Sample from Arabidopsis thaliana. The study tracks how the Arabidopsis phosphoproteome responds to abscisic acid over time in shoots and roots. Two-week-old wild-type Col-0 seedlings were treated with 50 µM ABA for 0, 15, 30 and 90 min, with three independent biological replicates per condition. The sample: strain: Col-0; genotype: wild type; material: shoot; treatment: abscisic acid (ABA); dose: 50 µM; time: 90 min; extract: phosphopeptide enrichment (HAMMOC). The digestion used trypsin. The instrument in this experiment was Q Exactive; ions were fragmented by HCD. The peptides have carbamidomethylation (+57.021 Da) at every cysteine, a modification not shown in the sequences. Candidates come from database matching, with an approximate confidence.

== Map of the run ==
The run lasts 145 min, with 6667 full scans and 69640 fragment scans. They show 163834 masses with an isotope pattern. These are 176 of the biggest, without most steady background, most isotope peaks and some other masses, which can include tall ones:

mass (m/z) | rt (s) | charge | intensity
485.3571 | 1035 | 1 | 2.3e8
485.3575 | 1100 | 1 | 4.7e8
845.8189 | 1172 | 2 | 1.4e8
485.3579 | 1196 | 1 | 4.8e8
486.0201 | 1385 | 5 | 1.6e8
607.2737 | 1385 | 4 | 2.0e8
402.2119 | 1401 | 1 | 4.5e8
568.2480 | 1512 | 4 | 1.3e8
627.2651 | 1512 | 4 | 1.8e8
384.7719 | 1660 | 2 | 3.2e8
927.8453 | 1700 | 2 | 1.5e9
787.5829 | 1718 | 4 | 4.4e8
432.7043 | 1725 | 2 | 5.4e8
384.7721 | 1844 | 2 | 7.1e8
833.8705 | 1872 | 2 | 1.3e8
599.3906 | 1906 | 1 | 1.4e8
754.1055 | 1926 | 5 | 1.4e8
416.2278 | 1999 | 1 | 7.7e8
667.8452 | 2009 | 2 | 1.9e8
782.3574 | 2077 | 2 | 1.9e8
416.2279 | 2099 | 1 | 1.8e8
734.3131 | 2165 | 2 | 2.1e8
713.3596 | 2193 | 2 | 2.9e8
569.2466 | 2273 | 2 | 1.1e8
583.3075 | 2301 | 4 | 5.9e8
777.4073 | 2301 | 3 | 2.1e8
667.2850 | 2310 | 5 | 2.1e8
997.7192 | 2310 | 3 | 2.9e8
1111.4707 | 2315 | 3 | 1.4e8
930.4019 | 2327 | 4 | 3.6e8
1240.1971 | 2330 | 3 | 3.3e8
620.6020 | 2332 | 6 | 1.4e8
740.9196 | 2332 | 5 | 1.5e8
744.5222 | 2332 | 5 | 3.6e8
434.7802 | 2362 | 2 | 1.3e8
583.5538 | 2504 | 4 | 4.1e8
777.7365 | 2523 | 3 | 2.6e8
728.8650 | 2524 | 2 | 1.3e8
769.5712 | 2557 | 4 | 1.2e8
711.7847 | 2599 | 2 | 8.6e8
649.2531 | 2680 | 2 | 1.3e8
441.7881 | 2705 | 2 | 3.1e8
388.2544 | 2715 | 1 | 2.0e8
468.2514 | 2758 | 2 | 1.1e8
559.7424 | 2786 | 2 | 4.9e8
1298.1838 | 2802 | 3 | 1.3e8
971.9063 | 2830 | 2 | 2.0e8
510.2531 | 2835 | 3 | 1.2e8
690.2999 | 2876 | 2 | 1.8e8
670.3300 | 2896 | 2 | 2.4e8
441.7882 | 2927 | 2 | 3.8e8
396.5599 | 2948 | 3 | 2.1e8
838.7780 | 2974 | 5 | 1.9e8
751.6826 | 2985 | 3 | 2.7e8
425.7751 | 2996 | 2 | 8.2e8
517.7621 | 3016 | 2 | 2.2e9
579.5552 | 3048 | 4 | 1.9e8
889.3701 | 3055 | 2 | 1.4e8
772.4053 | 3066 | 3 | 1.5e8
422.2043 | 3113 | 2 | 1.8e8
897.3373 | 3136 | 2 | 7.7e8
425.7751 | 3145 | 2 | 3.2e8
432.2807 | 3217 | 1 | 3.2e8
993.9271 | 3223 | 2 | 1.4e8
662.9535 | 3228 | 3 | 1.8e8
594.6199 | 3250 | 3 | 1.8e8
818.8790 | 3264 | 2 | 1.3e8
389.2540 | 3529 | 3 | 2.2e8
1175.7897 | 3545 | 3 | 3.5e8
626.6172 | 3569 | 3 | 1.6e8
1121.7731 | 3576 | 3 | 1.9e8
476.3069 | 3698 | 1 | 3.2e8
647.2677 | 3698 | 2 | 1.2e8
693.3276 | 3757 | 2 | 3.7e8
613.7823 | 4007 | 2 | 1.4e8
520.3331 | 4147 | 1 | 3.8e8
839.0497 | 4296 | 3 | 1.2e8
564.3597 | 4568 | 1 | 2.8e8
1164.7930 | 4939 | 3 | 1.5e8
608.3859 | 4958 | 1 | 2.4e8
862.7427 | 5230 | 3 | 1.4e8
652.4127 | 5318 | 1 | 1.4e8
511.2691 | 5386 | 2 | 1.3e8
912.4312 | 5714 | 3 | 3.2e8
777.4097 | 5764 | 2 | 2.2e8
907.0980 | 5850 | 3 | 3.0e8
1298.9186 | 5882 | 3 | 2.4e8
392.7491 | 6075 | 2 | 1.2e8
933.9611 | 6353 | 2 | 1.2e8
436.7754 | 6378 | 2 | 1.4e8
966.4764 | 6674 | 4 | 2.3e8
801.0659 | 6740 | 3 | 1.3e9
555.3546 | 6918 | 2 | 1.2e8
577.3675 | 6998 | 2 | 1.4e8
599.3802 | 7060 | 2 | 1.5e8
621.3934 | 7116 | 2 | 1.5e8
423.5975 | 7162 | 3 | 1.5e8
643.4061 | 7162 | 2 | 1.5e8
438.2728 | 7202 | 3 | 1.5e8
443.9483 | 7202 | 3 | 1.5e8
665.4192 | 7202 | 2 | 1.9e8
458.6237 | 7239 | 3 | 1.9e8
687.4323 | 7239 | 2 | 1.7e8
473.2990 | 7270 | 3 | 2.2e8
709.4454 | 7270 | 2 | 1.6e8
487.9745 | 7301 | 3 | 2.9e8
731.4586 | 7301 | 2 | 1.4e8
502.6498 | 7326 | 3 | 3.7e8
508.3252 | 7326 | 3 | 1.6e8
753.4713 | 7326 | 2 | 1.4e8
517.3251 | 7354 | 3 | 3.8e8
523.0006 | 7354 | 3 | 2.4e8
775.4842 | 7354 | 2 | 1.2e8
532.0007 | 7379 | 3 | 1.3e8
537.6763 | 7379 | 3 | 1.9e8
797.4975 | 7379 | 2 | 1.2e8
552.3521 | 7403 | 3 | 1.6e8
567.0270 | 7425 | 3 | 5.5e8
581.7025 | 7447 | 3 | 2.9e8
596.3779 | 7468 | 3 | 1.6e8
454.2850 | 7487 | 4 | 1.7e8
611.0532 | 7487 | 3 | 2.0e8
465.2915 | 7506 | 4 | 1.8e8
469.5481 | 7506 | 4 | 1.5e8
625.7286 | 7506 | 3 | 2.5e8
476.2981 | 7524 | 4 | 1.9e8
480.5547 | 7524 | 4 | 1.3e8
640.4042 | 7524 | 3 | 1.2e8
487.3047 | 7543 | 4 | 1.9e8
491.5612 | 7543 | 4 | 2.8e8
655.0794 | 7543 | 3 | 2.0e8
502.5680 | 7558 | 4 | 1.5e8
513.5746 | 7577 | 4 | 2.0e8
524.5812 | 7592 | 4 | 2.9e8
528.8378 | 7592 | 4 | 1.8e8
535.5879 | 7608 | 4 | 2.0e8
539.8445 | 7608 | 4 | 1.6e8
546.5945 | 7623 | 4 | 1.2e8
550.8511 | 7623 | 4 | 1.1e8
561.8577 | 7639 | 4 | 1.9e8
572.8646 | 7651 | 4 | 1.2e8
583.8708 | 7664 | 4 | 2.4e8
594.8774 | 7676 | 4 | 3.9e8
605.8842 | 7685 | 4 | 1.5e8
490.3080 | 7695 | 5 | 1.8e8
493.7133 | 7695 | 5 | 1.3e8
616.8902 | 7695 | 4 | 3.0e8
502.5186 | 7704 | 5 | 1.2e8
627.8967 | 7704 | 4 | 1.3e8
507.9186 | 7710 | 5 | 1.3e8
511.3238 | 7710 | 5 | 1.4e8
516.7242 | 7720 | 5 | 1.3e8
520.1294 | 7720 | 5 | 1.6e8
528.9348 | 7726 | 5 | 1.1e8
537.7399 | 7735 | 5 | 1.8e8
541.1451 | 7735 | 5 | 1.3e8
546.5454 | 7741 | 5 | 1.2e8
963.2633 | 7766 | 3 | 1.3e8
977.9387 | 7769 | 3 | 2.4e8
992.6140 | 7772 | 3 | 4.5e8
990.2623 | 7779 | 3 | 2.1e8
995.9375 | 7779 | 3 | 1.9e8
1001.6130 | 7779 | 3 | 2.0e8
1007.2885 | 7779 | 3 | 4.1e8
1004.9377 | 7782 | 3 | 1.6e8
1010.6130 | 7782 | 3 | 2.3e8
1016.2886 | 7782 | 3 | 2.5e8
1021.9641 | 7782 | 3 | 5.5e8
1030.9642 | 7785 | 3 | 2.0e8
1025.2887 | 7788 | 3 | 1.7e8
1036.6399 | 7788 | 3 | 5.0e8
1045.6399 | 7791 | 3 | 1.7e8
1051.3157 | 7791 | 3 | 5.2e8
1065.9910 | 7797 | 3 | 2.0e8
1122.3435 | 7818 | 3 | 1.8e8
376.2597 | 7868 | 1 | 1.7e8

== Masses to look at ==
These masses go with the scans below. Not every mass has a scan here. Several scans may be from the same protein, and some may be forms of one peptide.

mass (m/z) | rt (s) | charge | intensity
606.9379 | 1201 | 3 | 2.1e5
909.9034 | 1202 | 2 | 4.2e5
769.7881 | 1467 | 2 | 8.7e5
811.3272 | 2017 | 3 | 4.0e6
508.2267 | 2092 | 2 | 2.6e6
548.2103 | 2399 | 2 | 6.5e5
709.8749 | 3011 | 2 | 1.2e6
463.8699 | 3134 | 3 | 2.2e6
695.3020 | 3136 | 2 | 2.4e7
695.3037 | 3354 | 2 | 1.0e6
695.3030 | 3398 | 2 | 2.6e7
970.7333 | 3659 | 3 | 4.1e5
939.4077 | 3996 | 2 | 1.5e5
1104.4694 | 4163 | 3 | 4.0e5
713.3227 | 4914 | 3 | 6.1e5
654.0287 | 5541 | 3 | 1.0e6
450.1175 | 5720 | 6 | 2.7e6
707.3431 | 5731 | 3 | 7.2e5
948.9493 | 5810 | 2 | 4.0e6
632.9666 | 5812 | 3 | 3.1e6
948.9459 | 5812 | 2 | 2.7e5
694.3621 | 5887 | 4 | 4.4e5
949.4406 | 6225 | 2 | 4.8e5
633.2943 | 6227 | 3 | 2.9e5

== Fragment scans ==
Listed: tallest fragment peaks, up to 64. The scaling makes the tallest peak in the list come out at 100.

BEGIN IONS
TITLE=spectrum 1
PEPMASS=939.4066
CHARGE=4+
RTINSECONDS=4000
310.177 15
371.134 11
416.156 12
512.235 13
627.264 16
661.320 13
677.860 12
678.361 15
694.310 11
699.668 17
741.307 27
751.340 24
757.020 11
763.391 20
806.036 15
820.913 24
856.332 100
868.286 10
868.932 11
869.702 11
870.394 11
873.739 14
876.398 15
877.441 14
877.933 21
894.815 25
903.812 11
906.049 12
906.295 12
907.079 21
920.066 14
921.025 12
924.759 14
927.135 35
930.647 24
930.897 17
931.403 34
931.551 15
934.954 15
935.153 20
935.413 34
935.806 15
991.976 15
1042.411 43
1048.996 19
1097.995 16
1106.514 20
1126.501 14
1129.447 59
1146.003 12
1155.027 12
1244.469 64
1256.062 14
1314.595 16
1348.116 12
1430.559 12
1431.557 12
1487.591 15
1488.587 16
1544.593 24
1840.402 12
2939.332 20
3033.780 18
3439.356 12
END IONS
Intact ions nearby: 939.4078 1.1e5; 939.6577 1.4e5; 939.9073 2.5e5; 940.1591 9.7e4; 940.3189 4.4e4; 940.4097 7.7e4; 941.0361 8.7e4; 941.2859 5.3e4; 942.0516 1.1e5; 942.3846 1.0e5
Identified fragments:
  310.177 y2+
  512.235 y4+
  627.264 y5+
  741.307 y6+
  856.332 y7+
  1042.411 y8+
  1129.447 y9+
  1244.469 y10+
  1430.559 y11+
  1487.591 y12+
  1544.593 y13+
  677.860 b13++
  763.391 b15++
  820.913 b16++
  877.933 b17++
  934.954 b18++
  991.976 b19++
  1048.996 b20++
  699.668 b20+++
  1256.062 b24++
  931.551 b9-H2O+
  868.932 b17-H2O++
  1348.116 b26-H2O++
  935.153 p-NH3++++
  416.156 internal WDN
  678.361 b13++ isotope
  1431.557 y11+ isotope
  1488.587 y12+ isotope
Candidates, best first:
#1 EANKKPPLAQGGYGNN[Deamidated]NNNNNGGWDSWDNDDSYK [favoured]
#2 EANKKPPLAQGGYGNNN[Deamidated]NNNNGGWDSWDNDDSYK [outside chance]
#3 EANKKPPLAQGGYGNNNN[Deamidated]NNNGGWDSWDNDDSYK [outside chance]
#4 EANKKPPLAQGGYGN[Deamidated]NNNNNNGGWDSWDNDDSYK [outside chance]
The peaks do not settle the modification site.
Protein: Probable ADP-ribosylation factor GTPase-activating protein AGD6 (AGD6, Q9M354)

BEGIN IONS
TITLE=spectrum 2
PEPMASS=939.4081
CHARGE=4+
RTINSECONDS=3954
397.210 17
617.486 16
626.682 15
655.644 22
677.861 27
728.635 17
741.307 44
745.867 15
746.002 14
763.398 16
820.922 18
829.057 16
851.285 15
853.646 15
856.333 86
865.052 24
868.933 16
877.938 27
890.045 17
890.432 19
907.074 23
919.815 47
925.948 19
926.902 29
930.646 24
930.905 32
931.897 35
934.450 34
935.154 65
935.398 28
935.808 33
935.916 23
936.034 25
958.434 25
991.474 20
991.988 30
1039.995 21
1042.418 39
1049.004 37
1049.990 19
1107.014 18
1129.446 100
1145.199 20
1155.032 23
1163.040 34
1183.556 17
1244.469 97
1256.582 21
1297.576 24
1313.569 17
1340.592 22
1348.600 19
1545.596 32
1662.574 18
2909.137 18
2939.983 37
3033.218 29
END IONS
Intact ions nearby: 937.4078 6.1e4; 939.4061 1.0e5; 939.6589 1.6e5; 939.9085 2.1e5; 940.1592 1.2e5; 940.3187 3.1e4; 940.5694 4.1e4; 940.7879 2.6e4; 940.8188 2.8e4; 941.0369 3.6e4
Identified fragments:
  397.210 y3+
  741.307 y6+
  856.333 y7+
  1042.418 y8+
  1129.446 y9+
  1244.469 y10+
  677.861 b13++
  763.398 b15++
  934.450 b18++
  991.474 b19++
  1163.040 b23++
  1313.569 b25++
  868.933 b17-NH3++
  925.948 b18-NH3++
  1039.995 b20-NH3++
  1348.600 b26-NH3++
  935.154 p-NH3++++
  935.398 p-NH3++++ isotope
Candidates, best first:
#1 EANKKPPLAQGGYGNNNNNNN[Deamidated]GGWDSWDNDDSYK [outside chance]
#2 EANKKPPLAQGGYGNNNNNN[Deamidated]NGGWDSWDNDDSYK [outside chance]
#3 EANKKPPLAQGGYGNN[Deamidated]NNNNNGGWDSWDNDDSYK [outside chance]
#4 EANKKPPLAQGGYGNNN[Deamidated]NNNNGGWDSWDNDDSYK [outside chance]
The peaks do not settle the modification site.
Protein: Probable ADP-ribosylation factor GTPase-activating protein AGD6 (AGD6, Q9M354), if the peptide is right

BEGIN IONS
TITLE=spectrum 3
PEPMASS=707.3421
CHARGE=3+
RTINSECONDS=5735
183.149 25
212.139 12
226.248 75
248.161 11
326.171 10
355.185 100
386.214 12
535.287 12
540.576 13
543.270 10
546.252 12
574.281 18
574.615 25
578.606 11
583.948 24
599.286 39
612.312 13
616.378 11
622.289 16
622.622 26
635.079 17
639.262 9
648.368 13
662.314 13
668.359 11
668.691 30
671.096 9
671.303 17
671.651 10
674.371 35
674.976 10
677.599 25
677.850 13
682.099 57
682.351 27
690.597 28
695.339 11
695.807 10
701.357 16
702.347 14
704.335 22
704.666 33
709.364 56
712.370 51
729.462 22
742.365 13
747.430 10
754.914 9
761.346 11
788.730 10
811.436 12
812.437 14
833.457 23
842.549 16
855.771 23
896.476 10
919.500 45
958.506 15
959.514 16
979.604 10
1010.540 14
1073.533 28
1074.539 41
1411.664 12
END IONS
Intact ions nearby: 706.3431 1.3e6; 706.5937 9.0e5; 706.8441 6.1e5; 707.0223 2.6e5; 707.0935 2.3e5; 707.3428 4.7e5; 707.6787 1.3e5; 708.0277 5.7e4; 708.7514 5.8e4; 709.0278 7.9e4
Identified fragments:
  386.214 y4+
  612.312 y6+
  709.364 y7+
  355.185 y7++
  919.500 y9+
  833.457 y16++
  1411.664 b13+
Candidates, best first:
#1 [Acetyl]-ASSS[Phospho]PTQLAHVPIPPEPGGR [favoured]
#2 [Acetyl]-AS[Phospho]SSPTQLAHVPIPPEPGGR [outside chance]
#3 [Acetyl]-ASS[Phospho]SPTQLAHVPIPPEPGGR [outside chance]
The peaks do not settle the modification site.
Protein: 3'-5' exonuclease domain-containing protein / K homology domain-containing protein / KH domain-containing protein (At2g25910, A0A654EXC5)

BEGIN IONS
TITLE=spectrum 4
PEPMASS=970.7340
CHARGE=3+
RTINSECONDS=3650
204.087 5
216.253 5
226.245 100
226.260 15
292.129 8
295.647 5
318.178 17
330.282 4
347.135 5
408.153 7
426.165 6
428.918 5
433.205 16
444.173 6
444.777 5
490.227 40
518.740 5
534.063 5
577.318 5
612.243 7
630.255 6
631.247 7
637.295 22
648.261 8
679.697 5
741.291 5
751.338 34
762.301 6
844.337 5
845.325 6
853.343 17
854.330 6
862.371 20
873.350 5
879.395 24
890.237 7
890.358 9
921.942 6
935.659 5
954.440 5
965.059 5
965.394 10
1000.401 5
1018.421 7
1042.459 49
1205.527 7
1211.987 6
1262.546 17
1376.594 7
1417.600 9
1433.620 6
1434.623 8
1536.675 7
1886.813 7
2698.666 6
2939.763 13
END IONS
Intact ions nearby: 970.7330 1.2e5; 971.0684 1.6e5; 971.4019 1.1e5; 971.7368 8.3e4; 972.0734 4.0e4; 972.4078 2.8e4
Identified fragments:
  318.178 y3+
  433.205 y4+
  490.227 y5+
  637.295 y6+
  751.338 y7+
  879.395 y8+
  1042.459 y9+
  1205.527 y10+
  1262.546 y11+
  1376.594 y12+
  1433.620 y13+
  648.261 b6+
  762.301 b7+
  890.358 b8+
  1018.421 b9+
  862.371 y8-NH3+
  444.173 b5-H2O+
  630.255 b6-H2O+
  965.059 p-NH3+++
  292.129 internal YQ
  965.394 p-NH3+++ isotope
  1434.623 y13+ isotope
Candidates, best first:
#1 EGSTSWNQQSENEGNGYYQNFGN[Deamidated]GNK [secure]
Protein: Probable ADP-ribosylation factor GTPase-activating protein AGD6 (AGD6, Q9M354)

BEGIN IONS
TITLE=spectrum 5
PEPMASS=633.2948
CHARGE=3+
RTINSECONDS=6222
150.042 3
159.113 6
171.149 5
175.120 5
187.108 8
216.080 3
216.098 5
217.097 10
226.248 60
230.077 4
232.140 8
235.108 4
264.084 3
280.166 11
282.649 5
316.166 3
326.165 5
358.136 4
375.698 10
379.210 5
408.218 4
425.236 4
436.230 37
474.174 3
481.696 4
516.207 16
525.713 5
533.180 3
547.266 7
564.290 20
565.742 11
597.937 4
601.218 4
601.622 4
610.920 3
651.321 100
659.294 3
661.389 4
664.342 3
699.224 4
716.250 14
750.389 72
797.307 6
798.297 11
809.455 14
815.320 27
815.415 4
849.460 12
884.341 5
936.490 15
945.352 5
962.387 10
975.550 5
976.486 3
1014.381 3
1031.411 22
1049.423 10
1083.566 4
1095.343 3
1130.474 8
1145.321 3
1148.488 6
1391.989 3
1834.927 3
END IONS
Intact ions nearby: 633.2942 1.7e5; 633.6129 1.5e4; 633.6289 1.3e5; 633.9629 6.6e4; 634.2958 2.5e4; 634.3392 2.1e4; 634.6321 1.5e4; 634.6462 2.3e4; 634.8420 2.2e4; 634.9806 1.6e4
Identified fragments:
  175.120 y1+
  232.140 y2+
  379.210 y3+
  436.230 y4+
  564.290 y5+
  282.649 y5++
  651.321 y6+
  326.165 y6++
  750.389 y7+
  375.698 y7++
  849.460 y8+
  425.236 y8++
  936.490 y9+
  1083.566 y10+
  230.077 b2+
  358.136 b3+
  601.218 b5+
  716.250 b6+
  815.320 b7+
  962.387 b8+
  1049.423 b9+
  1148.488 b10+
  547.266 y5-NH3+
  699.224 b6-NH3+
  797.307 b7-H2O+
  798.297 b7-NH3+
  945.352 b8-NH3+
  1031.411 b9-H2O+
  1130.474 b10-H2O+
  159.113 internal SV-CO
  187.108 internal SV
  216.098 internal SQ
  217.097 internal FS-H2O
  235.108 internal FS
Candidates, best first:
#1 N[Deamidated]NQQDDVFSVVSQGFGR [favoured]
#2 NN[Deamidated]QQDDVFSVVSQGFGR [outside chance]
The peaks do not settle the modification site.
Protein: Probable ADP-ribosylation factor GTPase-activating protein AGD6 (AGD6, Q9M354)

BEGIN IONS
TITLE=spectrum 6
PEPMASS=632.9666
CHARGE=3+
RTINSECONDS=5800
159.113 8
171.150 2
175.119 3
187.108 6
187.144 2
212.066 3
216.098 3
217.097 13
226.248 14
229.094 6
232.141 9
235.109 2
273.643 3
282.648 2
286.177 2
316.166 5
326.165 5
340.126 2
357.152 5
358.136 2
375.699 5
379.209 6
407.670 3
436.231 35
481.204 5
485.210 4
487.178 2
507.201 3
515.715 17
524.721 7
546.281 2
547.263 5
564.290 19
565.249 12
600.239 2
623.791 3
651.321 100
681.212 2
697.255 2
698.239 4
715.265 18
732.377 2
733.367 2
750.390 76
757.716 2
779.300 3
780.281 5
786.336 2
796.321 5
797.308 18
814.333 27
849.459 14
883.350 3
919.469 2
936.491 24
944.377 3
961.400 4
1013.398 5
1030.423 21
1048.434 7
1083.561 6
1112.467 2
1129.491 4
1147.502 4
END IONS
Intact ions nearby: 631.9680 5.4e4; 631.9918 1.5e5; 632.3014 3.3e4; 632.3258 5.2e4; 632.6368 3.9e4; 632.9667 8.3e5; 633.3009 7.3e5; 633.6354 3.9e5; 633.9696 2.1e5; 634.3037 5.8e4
Identified fragments:
  175.119 y1+
  232.141 y2+
  379.209 y3+
  436.231 y4+
  564.290 y5+
  282.648 y5++
  651.321 y6+
  326.165 y6++
  750.390 y7+
  375.699 y7++
  849.459 y8+
  936.491 y9+
  1083.561 y10+
  229.094 b2+
  357.152 b3+
  485.210 b4+
  600.239 b5+
  715.265 b6+
  814.333 b7+
  961.400 b8+
  1048.434 b9+
  1147.502 b10+
  547.263 y5-NH3+
  732.377 y7-H2O+
  733.367 y7-NH3+
  919.469 y9-NH3+
  212.066 b2-NH3+
  340.126 b3-NH3+
  697.255 b6-H2O+
  698.239 b6-NH3+
  796.321 b7-H2O+
  797.308 b7-NH3+
  944.377 b8-NH3+
  1030.423 b9-H2O+
  1129.491 b10-H2O+
  786.336 a7+
  159.113 internal SV-CO
  187.108 internal SV
  216.098 internal SQ
  217.097 internal FS-H2O
  235.109 internal FS
  286.177 internal SVV
  487.178 internal QQDD
Candidates, best first:
#1 NNQQDDVFSVVSQGFGR [secure]
Protein: Probable ADP-ribosylation factor GTPase-activating protein AGD6 (AGD6, Q9M354)

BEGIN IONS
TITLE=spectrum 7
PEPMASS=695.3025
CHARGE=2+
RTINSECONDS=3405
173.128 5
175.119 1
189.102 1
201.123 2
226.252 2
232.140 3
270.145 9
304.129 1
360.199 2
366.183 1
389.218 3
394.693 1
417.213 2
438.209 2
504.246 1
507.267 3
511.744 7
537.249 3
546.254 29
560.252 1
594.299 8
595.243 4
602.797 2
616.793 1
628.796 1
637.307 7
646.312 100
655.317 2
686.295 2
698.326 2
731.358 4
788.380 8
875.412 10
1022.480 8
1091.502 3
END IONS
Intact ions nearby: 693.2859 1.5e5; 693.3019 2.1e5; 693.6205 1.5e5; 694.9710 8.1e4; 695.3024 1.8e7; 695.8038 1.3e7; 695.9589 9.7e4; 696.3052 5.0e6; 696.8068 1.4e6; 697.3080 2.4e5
Identified fragments:
  175.119 y1+
  232.140 y2+
  360.199 y3+
  507.267 y4+
  594.299 y5+
  731.358 y6+
  366.183 y6++
  788.380 y7+
  394.693 y7++
  875.412 y8+
  438.209 y8++
  1022.480 y9+
  511.744 y9++
  595.243 y10++
  201.123 b2+
  1091.502 y10-H3PO4+
  546.254 y10-H3PO4++
  602.797 y11-H3PO4++
  270.145 b3-H3PO4+
  417.213 b4-H3PO4+
  504.246 b5-H3PO4+
  698.326 b7-H3PO4+
  173.128 a2+
  646.312 p-H3PO4++
  686.295 p-H2O++
Candidates, best first:
#1 SLS[Phospho]FSGHSFQGR [secure]
Protein: CBS domain-containing protein CBSCBSPB4 (CBSCBSPB4, Q0WLC7)

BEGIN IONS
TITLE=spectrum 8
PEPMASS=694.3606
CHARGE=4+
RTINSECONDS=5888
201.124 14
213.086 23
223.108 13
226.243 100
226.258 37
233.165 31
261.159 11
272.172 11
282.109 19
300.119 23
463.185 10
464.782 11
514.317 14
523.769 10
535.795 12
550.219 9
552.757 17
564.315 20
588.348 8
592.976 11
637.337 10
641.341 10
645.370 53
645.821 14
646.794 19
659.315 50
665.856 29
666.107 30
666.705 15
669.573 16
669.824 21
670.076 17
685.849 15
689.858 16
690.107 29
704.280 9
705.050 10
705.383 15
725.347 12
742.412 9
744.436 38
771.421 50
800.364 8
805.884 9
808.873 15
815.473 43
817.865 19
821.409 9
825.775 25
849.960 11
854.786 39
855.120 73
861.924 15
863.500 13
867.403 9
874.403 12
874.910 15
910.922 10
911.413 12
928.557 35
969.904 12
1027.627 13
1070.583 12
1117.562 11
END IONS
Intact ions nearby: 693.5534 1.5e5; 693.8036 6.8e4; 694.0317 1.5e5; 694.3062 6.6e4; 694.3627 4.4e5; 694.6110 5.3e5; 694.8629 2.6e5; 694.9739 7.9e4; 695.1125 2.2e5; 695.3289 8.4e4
Identified fragments:
  272.172 y2+
  588.348 y5+
  645.370 y6+
  744.436 y7+
  815.473 y8+
  928.557 y9+
  464.782 y9++
  1027.627 y10+
  514.317 y10++
  849.960 y16++
  742.412 y21+++
  771.421 y22+++
  825.775 y23+++
  854.786 y24+++
  641.341 y24++++
  213.086 b2+
  300.119 b3+
  463.185 b4+
  550.219 b5+
  817.865 b15++
  874.403 b16++
  282.109 b3-H2O+
  689.858 p-H2O++++
  690.107 p-NH3++++
  201.124 internal SL
  855.120 y24+++ isotope
  874.910 b16++ isotope
Candidates, best first:
#1 DPSYSLDGLKEENDAIVLAVGSTKPR [secure]
Protein: Glutamate synthase 1 [NADH], chloroplastic (GLT1, Q9LV03)

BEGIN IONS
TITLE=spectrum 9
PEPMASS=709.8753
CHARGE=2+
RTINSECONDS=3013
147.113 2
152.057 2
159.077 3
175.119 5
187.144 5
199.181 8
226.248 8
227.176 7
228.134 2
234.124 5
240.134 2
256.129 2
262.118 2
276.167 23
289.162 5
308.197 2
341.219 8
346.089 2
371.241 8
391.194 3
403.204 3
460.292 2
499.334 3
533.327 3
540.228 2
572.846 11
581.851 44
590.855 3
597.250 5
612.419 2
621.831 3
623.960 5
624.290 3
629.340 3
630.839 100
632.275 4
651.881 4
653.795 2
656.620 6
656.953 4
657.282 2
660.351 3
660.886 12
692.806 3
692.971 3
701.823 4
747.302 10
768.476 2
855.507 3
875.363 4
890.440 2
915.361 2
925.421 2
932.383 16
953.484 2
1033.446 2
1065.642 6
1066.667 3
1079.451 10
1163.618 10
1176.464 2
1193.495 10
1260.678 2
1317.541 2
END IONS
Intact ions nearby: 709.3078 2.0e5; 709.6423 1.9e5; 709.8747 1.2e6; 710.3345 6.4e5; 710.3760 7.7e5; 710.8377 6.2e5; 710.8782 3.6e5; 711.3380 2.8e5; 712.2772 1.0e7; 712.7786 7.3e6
Identified fragments:
  175.119 y1+
  371.241 y3+
  499.334 y4+
  612.419 y5+
  953.484 y8+
  1163.618 y10+
  1260.678 y11+
  630.839 y11++
  159.077 b2+
  256.129 b3+
  768.476 y7-H3PO4+
  855.507 y8-H3PO4+
  1065.642 y10-H3PO4+
  533.327 y10-H3PO4++
  581.851 y11-H3PO4++
  621.831 y11-H2O++
  228.134 a3+
  660.886 p-H3PO4++
  308.197 internal PPL
Candidates, best first:
#1 SAPPLSSS[Phospho]IKPVR [uncertain]
#2 SAPPLSS[Phospho]SIKPVR [outside chance]
#3 SAPPLS[Phospho]SSIKPVR [outside chance]
The peaks do not settle the modification site.
Protein: Transmembrane protein (MNA5.17, F4KHY8)

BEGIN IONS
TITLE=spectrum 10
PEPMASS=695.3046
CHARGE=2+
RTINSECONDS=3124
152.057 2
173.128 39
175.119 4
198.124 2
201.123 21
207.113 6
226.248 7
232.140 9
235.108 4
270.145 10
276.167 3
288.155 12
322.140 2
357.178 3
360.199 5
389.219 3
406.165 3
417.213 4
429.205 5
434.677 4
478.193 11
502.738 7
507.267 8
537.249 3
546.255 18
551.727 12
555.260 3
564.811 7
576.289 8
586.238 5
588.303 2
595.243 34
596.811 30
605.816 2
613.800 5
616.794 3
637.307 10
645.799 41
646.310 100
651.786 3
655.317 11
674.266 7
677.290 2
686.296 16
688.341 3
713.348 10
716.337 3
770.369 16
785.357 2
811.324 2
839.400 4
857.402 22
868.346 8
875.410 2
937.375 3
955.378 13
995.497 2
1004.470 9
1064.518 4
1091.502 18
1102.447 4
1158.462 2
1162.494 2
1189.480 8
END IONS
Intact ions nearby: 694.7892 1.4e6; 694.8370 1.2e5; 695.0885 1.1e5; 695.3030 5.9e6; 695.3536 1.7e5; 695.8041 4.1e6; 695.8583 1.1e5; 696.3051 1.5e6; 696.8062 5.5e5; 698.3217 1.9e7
The same precursor as scan 7, but 5 min earlier. A modification may sit on another residue here, which would move the fragments between the two sites. Recurring here: that scan's b2+, y1+, y2+, y3+, y4+ and y10++.
Identified fragments:
  175.119 y1+
  232.140 y2+
  360.199 y3+
  507.267 y4+
  674.266 y5+
  811.324 y6+
  406.165 y6++
  868.346 y7+
  434.677 y7++
  955.378 y8+
  478.193 y8++
  1102.447 y9+
  551.727 y9++
  1189.480 y10+
  595.243 y10++
  651.786 y11++
  201.123 b2+
  288.155 b3+
  716.337 b7+
  1158.462 b10+
  576.289 y5-H3PO4+
  713.348 y6-H3PO4+
  357.178 y6-H3PO4++
  770.369 y7-H3PO4+
  857.402 y8-H3PO4+
  937.375 y8-H2O+
  429.205 y8-H3PO4++
  1004.470 y9-H3PO4+
  502.738 y9-H3PO4++
  1091.502 y10-H3PO4+
  546.255 y10-H3PO4++
  586.238 y10-H2O++
  270.145 b3-H2O+
  417.213 b4-H2O+
  785.357 b8-H3PO4+
  173.128 a2+
  688.341 a7+
  646.310 p-H3PO4++
  686.296 p-H2O++
  207.113 internal SF-CO
  235.108 internal SF
  322.140 internal SFS
Candidates, best first:
#1 SLSFSGHS[Phospho]FQGR [secure]
Protein: CBS domain-containing protein CBSCBSPB4 (CBSCBSPB4, Q0WLC7)

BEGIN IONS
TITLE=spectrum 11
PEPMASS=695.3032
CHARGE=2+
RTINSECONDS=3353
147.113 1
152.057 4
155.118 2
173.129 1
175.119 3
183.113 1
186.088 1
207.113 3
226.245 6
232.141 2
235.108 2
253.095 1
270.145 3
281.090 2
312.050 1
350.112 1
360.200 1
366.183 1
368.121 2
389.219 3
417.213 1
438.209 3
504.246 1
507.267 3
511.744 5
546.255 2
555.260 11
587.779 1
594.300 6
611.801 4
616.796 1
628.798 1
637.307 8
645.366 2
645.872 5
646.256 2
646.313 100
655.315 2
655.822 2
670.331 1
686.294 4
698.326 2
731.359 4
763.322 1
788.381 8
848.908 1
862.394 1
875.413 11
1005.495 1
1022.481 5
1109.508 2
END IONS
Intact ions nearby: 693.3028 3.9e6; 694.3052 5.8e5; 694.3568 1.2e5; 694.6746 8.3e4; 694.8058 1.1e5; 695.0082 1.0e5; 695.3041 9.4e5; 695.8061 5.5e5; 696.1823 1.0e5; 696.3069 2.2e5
The same precursor as scan 7. A modification may sit on another residue here, which would move the fragments between the two sites. Recurring here: scan 7's y5+, y6+, y6++, y7+, y8+, y8++, y9+ and y9++.
Identified fragments:
  175.119 y1+
  232.141 y2+
  360.200 y3+
  507.267 y4+
  594.300 y5+
  731.359 y6+
  366.183 y6++
  788.381 y7+
  875.413 y8+
  438.209 y8++
  1022.481 y9+
  511.744 y9++
  1109.508 y10+
  555.260 y10++
  611.801 y11++
  281.090 b2+
  368.121 b3+
  546.255 y10-H2O++
  183.113 b2-H3PO4+
  270.145 b3-H3PO4+
  350.112 b3-H2O+
  417.213 b4-H3PO4+
  504.246 b5-H3PO4+
  698.326 b7-H3PO4+
  253.095 a2+
  646.313 p-H3PO4++
  686.294 p-H2O++
  186.088 internal QG
  207.113 internal SF-CO
  235.108 internal SF
Candidates, best first:
#1 S[Phospho]LSFSGHSFQGR [secure]
Protein: CBS domain-containing protein CBSCBSPB4 (CBSCBSPB4, Q0WLC7)

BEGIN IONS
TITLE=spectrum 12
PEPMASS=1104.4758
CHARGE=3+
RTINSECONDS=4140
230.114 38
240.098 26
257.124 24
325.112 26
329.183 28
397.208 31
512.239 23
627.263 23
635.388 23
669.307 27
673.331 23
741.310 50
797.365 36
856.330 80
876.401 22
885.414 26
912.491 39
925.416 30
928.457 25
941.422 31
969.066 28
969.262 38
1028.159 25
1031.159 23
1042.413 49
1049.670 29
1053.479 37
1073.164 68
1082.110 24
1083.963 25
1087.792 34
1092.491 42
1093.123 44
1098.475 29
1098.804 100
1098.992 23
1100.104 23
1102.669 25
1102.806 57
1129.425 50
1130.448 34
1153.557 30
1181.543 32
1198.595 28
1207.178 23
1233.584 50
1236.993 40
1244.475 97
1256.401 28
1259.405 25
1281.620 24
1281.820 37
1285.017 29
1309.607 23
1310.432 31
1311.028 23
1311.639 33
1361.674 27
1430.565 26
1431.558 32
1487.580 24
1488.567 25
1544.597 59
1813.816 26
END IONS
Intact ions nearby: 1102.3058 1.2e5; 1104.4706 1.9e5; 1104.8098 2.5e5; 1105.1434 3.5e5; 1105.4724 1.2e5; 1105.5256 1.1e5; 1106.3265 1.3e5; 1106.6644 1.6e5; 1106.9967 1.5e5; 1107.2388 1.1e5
Identified fragments:
  397.208 y3+
  512.239 y4+
  627.263 y5+
  741.310 y6+
  856.330 y7+
  1042.413 y8+
  1129.425 y9+
  1244.475 y10+
  1430.565 y11+
  1487.580 y12+
  1544.597 y13+
  635.388 b6+
  912.491 b9+
  1311.639 b13+
  941.422 b19++
  1098.475 p-H2O+++
  1098.804 p-NH3+++
  257.124 internal AQG
  1431.558 y11+ isotope
Candidates, best first:
#1 KPPLAQGGYGNNNNNNNGGWDSWDNDDSYK [probable]
Protein: Probable ADP-ribosylation factor GTPase-activating protein AGD6 (AGD6, Q9M354)

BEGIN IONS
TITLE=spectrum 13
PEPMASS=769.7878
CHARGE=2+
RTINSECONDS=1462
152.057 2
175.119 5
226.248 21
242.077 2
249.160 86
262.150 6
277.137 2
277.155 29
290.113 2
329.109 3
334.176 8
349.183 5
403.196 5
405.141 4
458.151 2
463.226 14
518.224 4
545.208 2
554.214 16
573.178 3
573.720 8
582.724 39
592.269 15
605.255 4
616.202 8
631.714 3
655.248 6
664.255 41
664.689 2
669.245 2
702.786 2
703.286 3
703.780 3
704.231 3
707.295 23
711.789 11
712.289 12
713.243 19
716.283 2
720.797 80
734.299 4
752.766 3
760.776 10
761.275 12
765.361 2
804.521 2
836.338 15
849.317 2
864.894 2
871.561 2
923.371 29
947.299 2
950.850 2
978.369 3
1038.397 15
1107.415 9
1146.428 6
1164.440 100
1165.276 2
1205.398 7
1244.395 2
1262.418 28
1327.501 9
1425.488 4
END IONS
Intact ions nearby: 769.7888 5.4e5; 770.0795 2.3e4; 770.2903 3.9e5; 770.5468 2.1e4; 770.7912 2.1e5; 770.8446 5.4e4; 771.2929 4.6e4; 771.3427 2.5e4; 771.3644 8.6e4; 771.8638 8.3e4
Identified fragments:
  175.119 y1+
  262.150 y2+
  349.183 y3+
  463.226 y4+
  592.269 y5+
  707.295 y6+
  836.338 y7+
  923.371 y8+
  1038.397 y9+
  1205.398 y10+
  1262.418 y11+
  631.714 y11++
  1425.488 y12+
  713.243 y12++
  277.155 b2+
  334.176 b3+
  616.202 b5+
  947.299 b8+
  1107.415 y10-H3PO4+
  554.214 y10-H3PO4++
  1164.440 y11-H3PO4+
  582.724 y11-H3PO4++
  1327.501 y12-H3PO4+
  664.255 y12-H3PO4++
  403.196 b4-H3PO4+
  518.224 b5-H3PO4+
  605.255 b6-H3PO4+
  734.299 b7-H3PO4+
  978.369 b9-H3PO4+
  249.160 a2+
  720.797 p-H3PO4++
  760.776 p-H2O++
  761.275 p-NH3++
Candidates, best first:
#1 LYGS[Phospho]DSEDENSSR [secure]
Protein: tRNA pseudouridine(55) synthase (AN1_LOCUS22215, A0A654G1E3)

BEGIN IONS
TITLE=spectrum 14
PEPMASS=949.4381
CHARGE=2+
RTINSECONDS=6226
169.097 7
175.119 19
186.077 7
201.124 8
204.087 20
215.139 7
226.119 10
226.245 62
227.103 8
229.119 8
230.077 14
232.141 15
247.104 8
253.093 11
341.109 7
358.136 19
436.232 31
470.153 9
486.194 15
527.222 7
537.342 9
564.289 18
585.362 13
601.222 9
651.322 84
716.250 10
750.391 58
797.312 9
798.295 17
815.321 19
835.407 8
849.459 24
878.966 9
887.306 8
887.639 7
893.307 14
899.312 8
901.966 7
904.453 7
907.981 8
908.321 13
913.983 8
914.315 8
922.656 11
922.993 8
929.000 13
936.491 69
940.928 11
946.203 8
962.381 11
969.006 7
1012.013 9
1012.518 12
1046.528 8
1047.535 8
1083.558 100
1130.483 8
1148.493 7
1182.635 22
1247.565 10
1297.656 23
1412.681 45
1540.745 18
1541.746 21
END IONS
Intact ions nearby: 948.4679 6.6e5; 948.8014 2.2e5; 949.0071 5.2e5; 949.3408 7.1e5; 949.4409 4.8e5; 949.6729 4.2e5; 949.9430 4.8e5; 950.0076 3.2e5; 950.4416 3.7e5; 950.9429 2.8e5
Against scan 6, the neutral mass is about 0.98 Da heavier. Recurring here: that scan's y2+, y4+, y5+, y6+, y7+, y8+, y9+ and y10+. Shifted by that mass: that scan's b2+ to 230.077, b3+ to 358.136, b4+ to 486.194, b5+ to 601.222, b6+ to 716.250.
Identified fragments:
  175.119 y1+
  232.141 y2+
  436.232 y4+
  564.289 y5+
  651.322 y6+
  750.391 y7+
  849.459 y8+
  936.491 y9+
  1083.558 y10+
  1182.635 y11+
  1297.656 y12+
  1412.681 y13+
  1540.745 y14+
  230.077 b2+
  358.136 b3+
  486.194 b4+
  601.222 b5+
  716.250 b6+
  815.321 b7+
  962.381 b8+
  1148.493 b10+
  1247.565 b11+
  341.109 b3-NH3+
  797.312 b7-H2O+
  798.295 b7-NH3+
  1130.483 b10-H2O+
  940.928 p-NH3++
  1541.746 y14+ isotope
Candidates, best first:
#1 N[Deamidated]NQQDDVFSVVSQGFGR [favoured]
#2 NN[Deamidated]QQDDVFSVVSQGFGR [outside chance]
The peaks do not settle the modification site.
Protein: Probable ADP-ribosylation factor GTPase-activating protein AGD6 (AGD6, Q9M354)

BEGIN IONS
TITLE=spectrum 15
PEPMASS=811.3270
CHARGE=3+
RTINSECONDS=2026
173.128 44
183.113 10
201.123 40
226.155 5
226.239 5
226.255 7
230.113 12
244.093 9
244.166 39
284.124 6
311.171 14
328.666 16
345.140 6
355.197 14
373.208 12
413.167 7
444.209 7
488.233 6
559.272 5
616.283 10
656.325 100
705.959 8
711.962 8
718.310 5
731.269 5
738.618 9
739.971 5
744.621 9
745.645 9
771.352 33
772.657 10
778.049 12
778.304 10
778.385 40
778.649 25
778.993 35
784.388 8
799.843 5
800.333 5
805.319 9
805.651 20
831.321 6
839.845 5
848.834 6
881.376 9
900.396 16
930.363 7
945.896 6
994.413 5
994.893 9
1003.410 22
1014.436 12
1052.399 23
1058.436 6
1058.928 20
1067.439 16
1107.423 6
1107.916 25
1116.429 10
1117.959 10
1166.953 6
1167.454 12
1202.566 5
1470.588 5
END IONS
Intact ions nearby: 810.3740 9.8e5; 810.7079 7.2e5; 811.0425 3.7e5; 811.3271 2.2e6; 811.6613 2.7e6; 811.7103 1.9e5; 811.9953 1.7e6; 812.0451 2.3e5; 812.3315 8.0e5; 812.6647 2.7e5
Identified fragments:
  244.166 y2+
  373.208 y3+
  488.233 y4+
  559.272 y5+
  656.325 y6+
  328.666 y6++
  771.352 y7+
  900.396 y8+
  1014.436 y9+
  848.834 y14++
  930.363 y15++
  994.893 y16++
  1052.399 y17++
  1116.429 y18++
  744.621 y18+++
  1166.953 y19++
  778.304 y19+++
  201.123 b2+
  444.209 b4+
  831.321 b13++
  226.155 y2-H2O+
  355.197 y3-H2O+
  1470.588 y13-H3PO4+
  799.843 y14-H3PO4++
  881.376 y15-H3PO4++
  945.896 y16-H3PO4++
  1003.410 y17-H3PO4++
  1067.439 y18-H3PO4++
  1107.423 y18-H2O++
  1107.916 y18-NH3++
  1117.959 y19-H3PO4++
  183.113 b2-H2O+
  311.171 b3-H2O+
  718.310 b6-H2O+
  839.845 b14-H3PO4++
  173.128 a2+
  805.319 p-H2O+++
  805.651 p-NH3+++
  230.113 internal TQ
  244.093 internal QD
  284.124 internal DPA
  345.140 internal TQD
  413.167 internal EDPA
  1167.454 y19++ isotope
Candidates, best first:
#1 VTQDEYKEES[Phospho]ENEDPADEPK [secure]
Protein: U11/U12 small nuclear ribonucleoprotein 65 kDa protein (SNRNP65, Q8RWV8)

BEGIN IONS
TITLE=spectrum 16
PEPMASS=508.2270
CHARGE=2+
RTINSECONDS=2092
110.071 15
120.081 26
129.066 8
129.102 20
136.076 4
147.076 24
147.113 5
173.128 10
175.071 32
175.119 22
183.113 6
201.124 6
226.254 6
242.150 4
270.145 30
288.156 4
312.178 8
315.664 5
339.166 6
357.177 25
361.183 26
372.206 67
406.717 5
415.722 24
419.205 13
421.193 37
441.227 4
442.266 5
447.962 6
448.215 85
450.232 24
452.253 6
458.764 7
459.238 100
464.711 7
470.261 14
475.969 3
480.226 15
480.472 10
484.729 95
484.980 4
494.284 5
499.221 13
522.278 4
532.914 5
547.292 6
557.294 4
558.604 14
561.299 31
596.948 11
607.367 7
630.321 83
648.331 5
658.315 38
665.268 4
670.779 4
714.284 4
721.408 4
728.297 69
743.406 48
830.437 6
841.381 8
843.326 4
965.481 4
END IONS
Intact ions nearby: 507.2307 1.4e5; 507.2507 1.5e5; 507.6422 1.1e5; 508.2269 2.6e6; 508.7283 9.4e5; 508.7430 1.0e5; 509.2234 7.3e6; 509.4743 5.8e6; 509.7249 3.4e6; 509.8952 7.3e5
Identified fragments:
  175.119 y1+
  361.183 y3+
  448.215 y4+
  561.299 y5+
  728.297 y6+
  841.381 y7+
  421.193 y7++
  464.711 y8++
  175.071 b2+
  288.156 b3+
  630.321 y6-H3PO4+
  315.664 y6-H3PO4++
  743.406 y7-H3PO4+
  372.206 y7-H3PO4++
  830.437 y8-H3PO4+
  415.722 y8-H3PO4++
  270.145 b3-H2O+
  357.177 b4-H3PO4+
  470.261 b5-H3PO4+
  557.294 b6-H3PO4+
  147.076 a2+
  459.238 p-H3PO4++
  499.221 p-H2O++
  173.128 internal SI-CO
  183.113 internal SI-H2O
  201.124 internal SI
Candidates, best first:
#1 SSIS[Phospho]LSGER [secure]
Protein: CBS domain-containing protein CBSCBSPB4 (CBSCBSPB4, Q0WLC7)

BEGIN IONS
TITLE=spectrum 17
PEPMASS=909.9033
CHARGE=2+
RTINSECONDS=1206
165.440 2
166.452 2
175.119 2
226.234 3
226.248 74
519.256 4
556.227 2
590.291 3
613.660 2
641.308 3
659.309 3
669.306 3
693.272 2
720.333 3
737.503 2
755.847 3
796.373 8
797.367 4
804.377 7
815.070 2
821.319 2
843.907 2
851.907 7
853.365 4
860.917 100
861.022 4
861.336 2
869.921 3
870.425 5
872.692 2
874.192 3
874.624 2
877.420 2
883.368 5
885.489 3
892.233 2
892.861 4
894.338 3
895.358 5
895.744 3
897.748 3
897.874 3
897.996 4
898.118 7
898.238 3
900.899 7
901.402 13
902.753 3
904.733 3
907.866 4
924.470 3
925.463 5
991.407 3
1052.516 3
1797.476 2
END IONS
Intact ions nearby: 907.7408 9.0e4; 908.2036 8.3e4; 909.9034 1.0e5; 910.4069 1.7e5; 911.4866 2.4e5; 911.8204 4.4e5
Identified fragments:
  175.119 y1+
  519.256 y5+
  590.291 y6+
  894.338 y8+
  853.365 y15++
  669.306 b6+
  797.367 b7+
  925.463 b8+
  659.309 y7-H3PO4+
  796.373 y8-H3PO4+
  924.470 y9-H3PO4+
  1052.516 y10-H3PO4+
  720.333 y13-H3PO4++
  755.847 y14-H3PO4++
  804.377 y15-H3PO4++
  860.917 p-H3PO4++
  900.899 p-H2O++
  901.402 p-NH3++
  556.227 internal PAEEE
Candidates, best first:
#1 LPAEEEQKHS[Phospho]AGTGER [secure]
Protein: AT-hook motif nuclear-localized protein 17 (AHL17, Q9LTA2)

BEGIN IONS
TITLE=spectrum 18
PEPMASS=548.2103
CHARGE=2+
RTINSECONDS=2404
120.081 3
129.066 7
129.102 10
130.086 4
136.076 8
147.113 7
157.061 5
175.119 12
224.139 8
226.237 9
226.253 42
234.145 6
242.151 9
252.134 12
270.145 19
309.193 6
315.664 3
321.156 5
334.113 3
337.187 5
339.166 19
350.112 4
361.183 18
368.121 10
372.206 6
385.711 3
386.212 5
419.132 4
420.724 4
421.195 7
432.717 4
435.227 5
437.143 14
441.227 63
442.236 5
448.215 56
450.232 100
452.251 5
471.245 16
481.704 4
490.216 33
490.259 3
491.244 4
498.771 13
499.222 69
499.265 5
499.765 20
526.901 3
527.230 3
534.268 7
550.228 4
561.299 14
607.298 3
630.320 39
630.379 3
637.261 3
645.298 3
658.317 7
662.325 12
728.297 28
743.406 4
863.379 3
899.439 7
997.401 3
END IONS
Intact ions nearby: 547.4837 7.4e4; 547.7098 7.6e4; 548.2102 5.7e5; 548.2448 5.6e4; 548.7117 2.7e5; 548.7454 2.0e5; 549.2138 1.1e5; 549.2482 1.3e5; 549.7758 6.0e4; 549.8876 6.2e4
Relative to scan 16, the neutral mass is about 79.97 Da heavier. Shared peaks include scan 16's y1+, y3+, y4+, y5+, y6+ and y7++. Moved by the same mass: that scan's b3+ to 368.121.
Identified fragments:
  175.119 y1+
  361.183 y3+
  448.215 y4+
  561.299 y5+
  728.297 y6+
  421.195 y7++
  368.121 b3+
  630.320 y6-H3PO4+
  315.664 y6-H3PO4++
  743.406 y7-H3PO4+
  372.206 y7-H3PO4++
  157.061 b2-H3PO4+
  270.145 b3-H3PO4+
  350.112 b3-H2O+
  437.143 b4-H3PO4+
  550.228 b5-H3PO4+
  637.261 b6-H3PO4+
  499.222 p-H3PO4++
Candidates, best first:
#1 S[Phospho]SIS[Phospho]LSGER [favoured]
#2 SS[Phospho]IS[Phospho]LSGER [outside chance]
The peaks do not settle the modification site.
Protein: CBS domain-containing protein CBSCBSPB4 (CBSCBSPB4, Q0WLC7)

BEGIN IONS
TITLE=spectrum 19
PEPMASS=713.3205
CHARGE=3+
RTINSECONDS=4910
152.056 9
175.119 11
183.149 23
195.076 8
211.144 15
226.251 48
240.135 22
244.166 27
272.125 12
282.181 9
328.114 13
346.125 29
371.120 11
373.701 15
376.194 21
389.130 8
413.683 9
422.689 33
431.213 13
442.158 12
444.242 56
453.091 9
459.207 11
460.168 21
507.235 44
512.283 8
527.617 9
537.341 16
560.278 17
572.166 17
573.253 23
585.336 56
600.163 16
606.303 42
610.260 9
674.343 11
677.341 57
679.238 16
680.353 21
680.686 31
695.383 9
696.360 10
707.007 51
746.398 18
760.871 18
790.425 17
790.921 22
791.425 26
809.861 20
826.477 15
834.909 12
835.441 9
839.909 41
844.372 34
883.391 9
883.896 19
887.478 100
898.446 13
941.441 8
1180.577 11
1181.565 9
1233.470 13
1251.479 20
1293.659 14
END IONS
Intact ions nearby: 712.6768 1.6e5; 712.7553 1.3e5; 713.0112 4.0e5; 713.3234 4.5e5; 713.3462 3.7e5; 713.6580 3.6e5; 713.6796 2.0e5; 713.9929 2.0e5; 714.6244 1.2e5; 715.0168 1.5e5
Identified fragments:
  175.119 y1+
  376.194 y3+
  507.235 y4+
  606.303 y5+
  677.341 y6+
  790.425 y7+
  887.478 y8+
  444.242 y8++
  389.130 b4+
  460.168 b5+
  573.253 b6+
  1251.479 b13+
  371.120 b4-H2O+
  442.158 b5-H2O+
  1233.470 b13-H2O+
  282.181 internal PLA
Candidates, best first:
#1 DGSEALGSM[Oxidation]GNDTPLAVMSNR [secure]
Protein: Glutamate synthase 1 [NADH], chloroplastic (GLT1, Q9LV03)

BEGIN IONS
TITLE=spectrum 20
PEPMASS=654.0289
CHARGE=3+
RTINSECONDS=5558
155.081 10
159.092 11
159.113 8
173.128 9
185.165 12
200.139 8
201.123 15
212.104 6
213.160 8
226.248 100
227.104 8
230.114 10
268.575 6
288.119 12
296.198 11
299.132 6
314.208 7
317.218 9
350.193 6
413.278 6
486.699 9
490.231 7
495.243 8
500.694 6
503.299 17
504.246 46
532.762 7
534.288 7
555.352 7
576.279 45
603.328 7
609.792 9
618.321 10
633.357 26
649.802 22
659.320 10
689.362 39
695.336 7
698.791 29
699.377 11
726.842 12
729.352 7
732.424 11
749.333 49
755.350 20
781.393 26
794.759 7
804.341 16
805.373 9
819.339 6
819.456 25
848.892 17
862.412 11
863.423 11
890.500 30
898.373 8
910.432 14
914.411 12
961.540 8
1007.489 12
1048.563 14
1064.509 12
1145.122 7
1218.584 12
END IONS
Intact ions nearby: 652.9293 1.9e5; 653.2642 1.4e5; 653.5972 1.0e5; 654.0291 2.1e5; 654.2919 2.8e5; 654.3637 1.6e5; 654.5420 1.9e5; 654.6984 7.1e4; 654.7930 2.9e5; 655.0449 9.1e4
Identified fragments:
  534.288 y5+
  633.357 y6+
  732.424 y7+
  819.456 y8+
  890.500 y9+
  961.540 y10+
  1048.563 y11+
  201.123 b2+
  314.208 b3+
  413.278 b4+
  555.352 b6+
  296.198 b3-H2O+
  173.128 a2+
Candidates, best first:
#1 LSLVAASAAQSAASVVQTGTK [secure]
Protein: Probable ADP-ribosylation factor GTPase-activating protein AGD6 (AGD6, Q9M354)

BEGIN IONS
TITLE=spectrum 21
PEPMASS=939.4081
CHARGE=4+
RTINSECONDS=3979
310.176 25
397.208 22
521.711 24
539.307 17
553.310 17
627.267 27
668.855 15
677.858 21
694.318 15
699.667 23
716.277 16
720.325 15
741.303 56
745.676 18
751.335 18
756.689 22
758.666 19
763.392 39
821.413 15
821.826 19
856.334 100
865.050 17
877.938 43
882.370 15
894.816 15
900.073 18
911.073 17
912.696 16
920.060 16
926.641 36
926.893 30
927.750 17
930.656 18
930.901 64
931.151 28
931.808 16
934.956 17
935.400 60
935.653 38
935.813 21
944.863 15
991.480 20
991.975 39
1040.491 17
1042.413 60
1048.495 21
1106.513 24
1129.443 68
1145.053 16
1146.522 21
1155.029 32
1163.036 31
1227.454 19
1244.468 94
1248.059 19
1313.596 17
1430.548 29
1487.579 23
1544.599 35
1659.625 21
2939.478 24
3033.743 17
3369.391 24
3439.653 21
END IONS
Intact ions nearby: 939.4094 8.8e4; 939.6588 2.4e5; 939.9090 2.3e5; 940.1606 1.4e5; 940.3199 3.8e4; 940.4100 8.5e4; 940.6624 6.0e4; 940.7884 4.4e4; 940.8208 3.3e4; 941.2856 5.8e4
Relative to scan 12, the neutral mass is about 443.20 Da heavier. The peaks in common include that scan's y6+, y7+, y8+, y9+, y10+, y11+, y12+ and y13+. Moved by the same mass, divided by the ion's charge: scan 12's b19++ to 1163.036 (b23++ here).
Identified fragments:
  310.176 y2+
  397.208 y3+
  627.267 y5+
  741.303 y6+
  856.334 y7+
  1042.413 y8+
  521.711 y8++
  1129.443 y9+
  1244.468 y10+
  1430.548 y11+
  1487.579 y12+
  1544.599 y13+
  1659.625 y14+
  539.307 b10++
  677.858 b13++
  763.392 b15++
  991.480 b19++
  1048.495 b20++
  756.689 b22+++
  1163.036 b23++
  1313.596 b25++
  1227.454 y10-NH3+
  553.310 b5-H2O+
  668.855 b13-H2O++
  991.975 b19++ isotope
Candidates, best first:
#1 EANKKPPLAQGGYGNNNNNNN[Deamidated]GGWDSWDNDDSYK [favoured]
#2 EANKKPPLAQGGYGNNN[Deamidated]NNNNGGWDSWDNDDSYK [outside chance]
#3 EANKKPPLAQGGYGNN[Deamidated]NNNNNGGWDSWDNDDSYK [outside chance]
The peaks do not settle the modification site.
Protein: Probable ADP-ribosylation factor GTPase-activating protein AGD6 (AGD6, Q9M354)

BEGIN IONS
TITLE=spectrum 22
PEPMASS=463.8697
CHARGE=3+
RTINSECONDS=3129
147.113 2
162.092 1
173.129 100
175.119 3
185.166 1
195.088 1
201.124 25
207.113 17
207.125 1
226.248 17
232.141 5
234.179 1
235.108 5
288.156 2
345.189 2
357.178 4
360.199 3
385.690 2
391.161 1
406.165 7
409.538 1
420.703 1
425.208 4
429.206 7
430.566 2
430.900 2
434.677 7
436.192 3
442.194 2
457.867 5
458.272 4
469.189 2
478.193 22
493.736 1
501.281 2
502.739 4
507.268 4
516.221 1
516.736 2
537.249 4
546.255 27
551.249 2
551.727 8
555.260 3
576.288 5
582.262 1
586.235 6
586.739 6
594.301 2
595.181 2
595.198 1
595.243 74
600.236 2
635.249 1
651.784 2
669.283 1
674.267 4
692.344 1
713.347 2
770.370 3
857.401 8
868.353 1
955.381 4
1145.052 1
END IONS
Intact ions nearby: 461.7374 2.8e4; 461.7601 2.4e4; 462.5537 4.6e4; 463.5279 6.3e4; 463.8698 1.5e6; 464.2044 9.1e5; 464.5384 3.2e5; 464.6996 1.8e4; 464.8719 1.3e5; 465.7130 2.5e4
Same neutral mass as scan 7, at another charge, but 5 min earlier. A modification may sit on another residue here, which would move the fragments between the two sites. The peaks in common include that scan's b2+, y1+, y2+, y3+, y4+ and y10++.
Identified fragments:
  175.119 y1+
  232.141 y2+
  360.199 y3+
  507.268 y4+
  674.267 y5+
  406.165 y6++
  868.353 y7+
  434.677 y7++
  955.381 y8+
  478.193 y8++
  551.727 y9++
  595.243 y10++
  651.784 y11++
  201.124 b2+
  288.156 b3+
  576.288 y5-H3PO4+
  713.347 y6-H3PO4+
  357.178 y6-H3PO4++
  770.370 y7-H3PO4+
  385.690 y7-H3PO4++
  857.401 y8-H3PO4+
  429.206 y8-H3PO4++
  469.189 y8-H2O++
  502.739 y9-H3PO4++
  546.255 y10-H3PO4++
  586.235 y10-H2O++
  173.129 a2+
  457.867 p-H2O+++
  195.088 internal GH
  207.113 internal SF-CO
  235.108 internal SF
  586.739 y10-H2O++ isotope
Candidates, best first:
#1 SLSFSGHS[Phospho]FQGR [secure]
Protein: CBS domain-containing protein CBSCBSPB4 (CBSCBSPB4, Q0WLC7)

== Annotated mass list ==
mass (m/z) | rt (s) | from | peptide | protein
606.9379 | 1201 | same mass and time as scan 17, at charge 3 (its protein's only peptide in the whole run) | LPAEEEQKHS[Phospho]AGTGER | AHL17 (rests on one peptide)
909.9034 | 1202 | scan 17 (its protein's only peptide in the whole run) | LPAEEEQKHS[Phospho]AGTGER | AHL17 (rests on one peptide)
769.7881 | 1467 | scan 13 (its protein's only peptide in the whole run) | LYGS[Phospho]DSEDENSSR | tRNA pseudouridine(55) synthase (A0A654G1E3) (rests on one peptide)
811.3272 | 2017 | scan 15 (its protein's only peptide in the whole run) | VTQDEYKEES[Phospho]ENEDPADEPK | SNRNP65 (rests on one peptide)
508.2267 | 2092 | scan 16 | SSIS[Phospho]LSGER | CBSCBSPB4
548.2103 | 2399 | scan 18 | S[Phospho]SIS[Phospho]LSGER (site uncertain) | CBSCBSPB4
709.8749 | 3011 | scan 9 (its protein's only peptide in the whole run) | SAPPLSSS[Phospho]IKPVR (site uncertain) | MNA5.17 (rests on one peptide)
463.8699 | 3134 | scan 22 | SLSFSGHS[Phospho]FQGR | CBSCBSPB4
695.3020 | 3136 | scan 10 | SLSFSGHS[Phospho]FQGR | CBSCBSPB4
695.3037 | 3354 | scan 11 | S[Phospho]LSFSGHSFQGR | CBSCBSPB4
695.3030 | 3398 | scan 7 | SLS[Phospho]FSGHSFQGR | CBSCBSPB4
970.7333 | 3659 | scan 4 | EGSTSWNQQSENEGNGYYQNFGN[Deamidated]GNK | AGD6
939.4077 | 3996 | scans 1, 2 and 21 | EANKKPPLAQGGYGNNNNNNN[Deamidated]GGWDSWDNDDSYK (site uncertain) | AGD6
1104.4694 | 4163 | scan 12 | KPPLAQGGYGNNNNNNNGGWDSWDNDDSYK | AGD6
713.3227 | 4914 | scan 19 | DGSEALGSM[Oxidation]GNDTPLAVMSNR | GLT1
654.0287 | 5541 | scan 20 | LSLVAASAAQSAASVVQTGTK | AGD6
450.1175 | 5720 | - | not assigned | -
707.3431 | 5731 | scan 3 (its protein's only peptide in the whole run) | [Acetyl]-ASSS[Phospho]PTQLAHVPIPPEPGGR (site uncertain) | 3'-5' exonuclease domain-containing protein / K homology domain-containing protein / KH domain-containing protein (A0A654EXC5) (rests on one peptide)
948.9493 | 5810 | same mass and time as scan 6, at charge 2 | NNQQDDVFSVVSQGFGR | AGD6
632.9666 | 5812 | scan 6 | NNQQDDVFSVVSQGFGR | AGD6
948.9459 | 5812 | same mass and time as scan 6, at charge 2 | NNQQDDVFSVVSQGFGR | AGD6
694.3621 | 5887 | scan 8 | DPSYSLDGLKEENDAIVLAVGSTKPR | GLT1
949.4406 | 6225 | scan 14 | N[Deamidated]NQQDDVFSVVSQGFGR (site uncertain) | AGD6
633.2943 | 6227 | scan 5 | N[Deamidated]NQQDDVFSVVSQGFGR (site uncertain) | AGD6

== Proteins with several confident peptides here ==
- Scans 1, 4, 5, 6, 12, 14, 20 and 21: 5 peptides of Probable ADP-ribosylation factor GTPase-activating protein AGD6 (AGD6, Q9M354). These scans cover residues 128-161, 244-281 and 335-360 of its 459 residues. Scan 2 may belong here too.
- Scans 7, 10, 11, 16, 18 and 22: 2 peptides of CBS domain-containing protein CBSCBSPB4 (CBSCBSPB4, Q0WLC7). These scans cover residues 11-22 and 49-57 of its 548 residues.
- Scans 8 and 19: 2 peptides of Glutamate synthase 1 [NADH], chloroplastic (GLT1, Q9LV03). These scans cover residues 614-634 and 1922-1947 of its 2208 residues.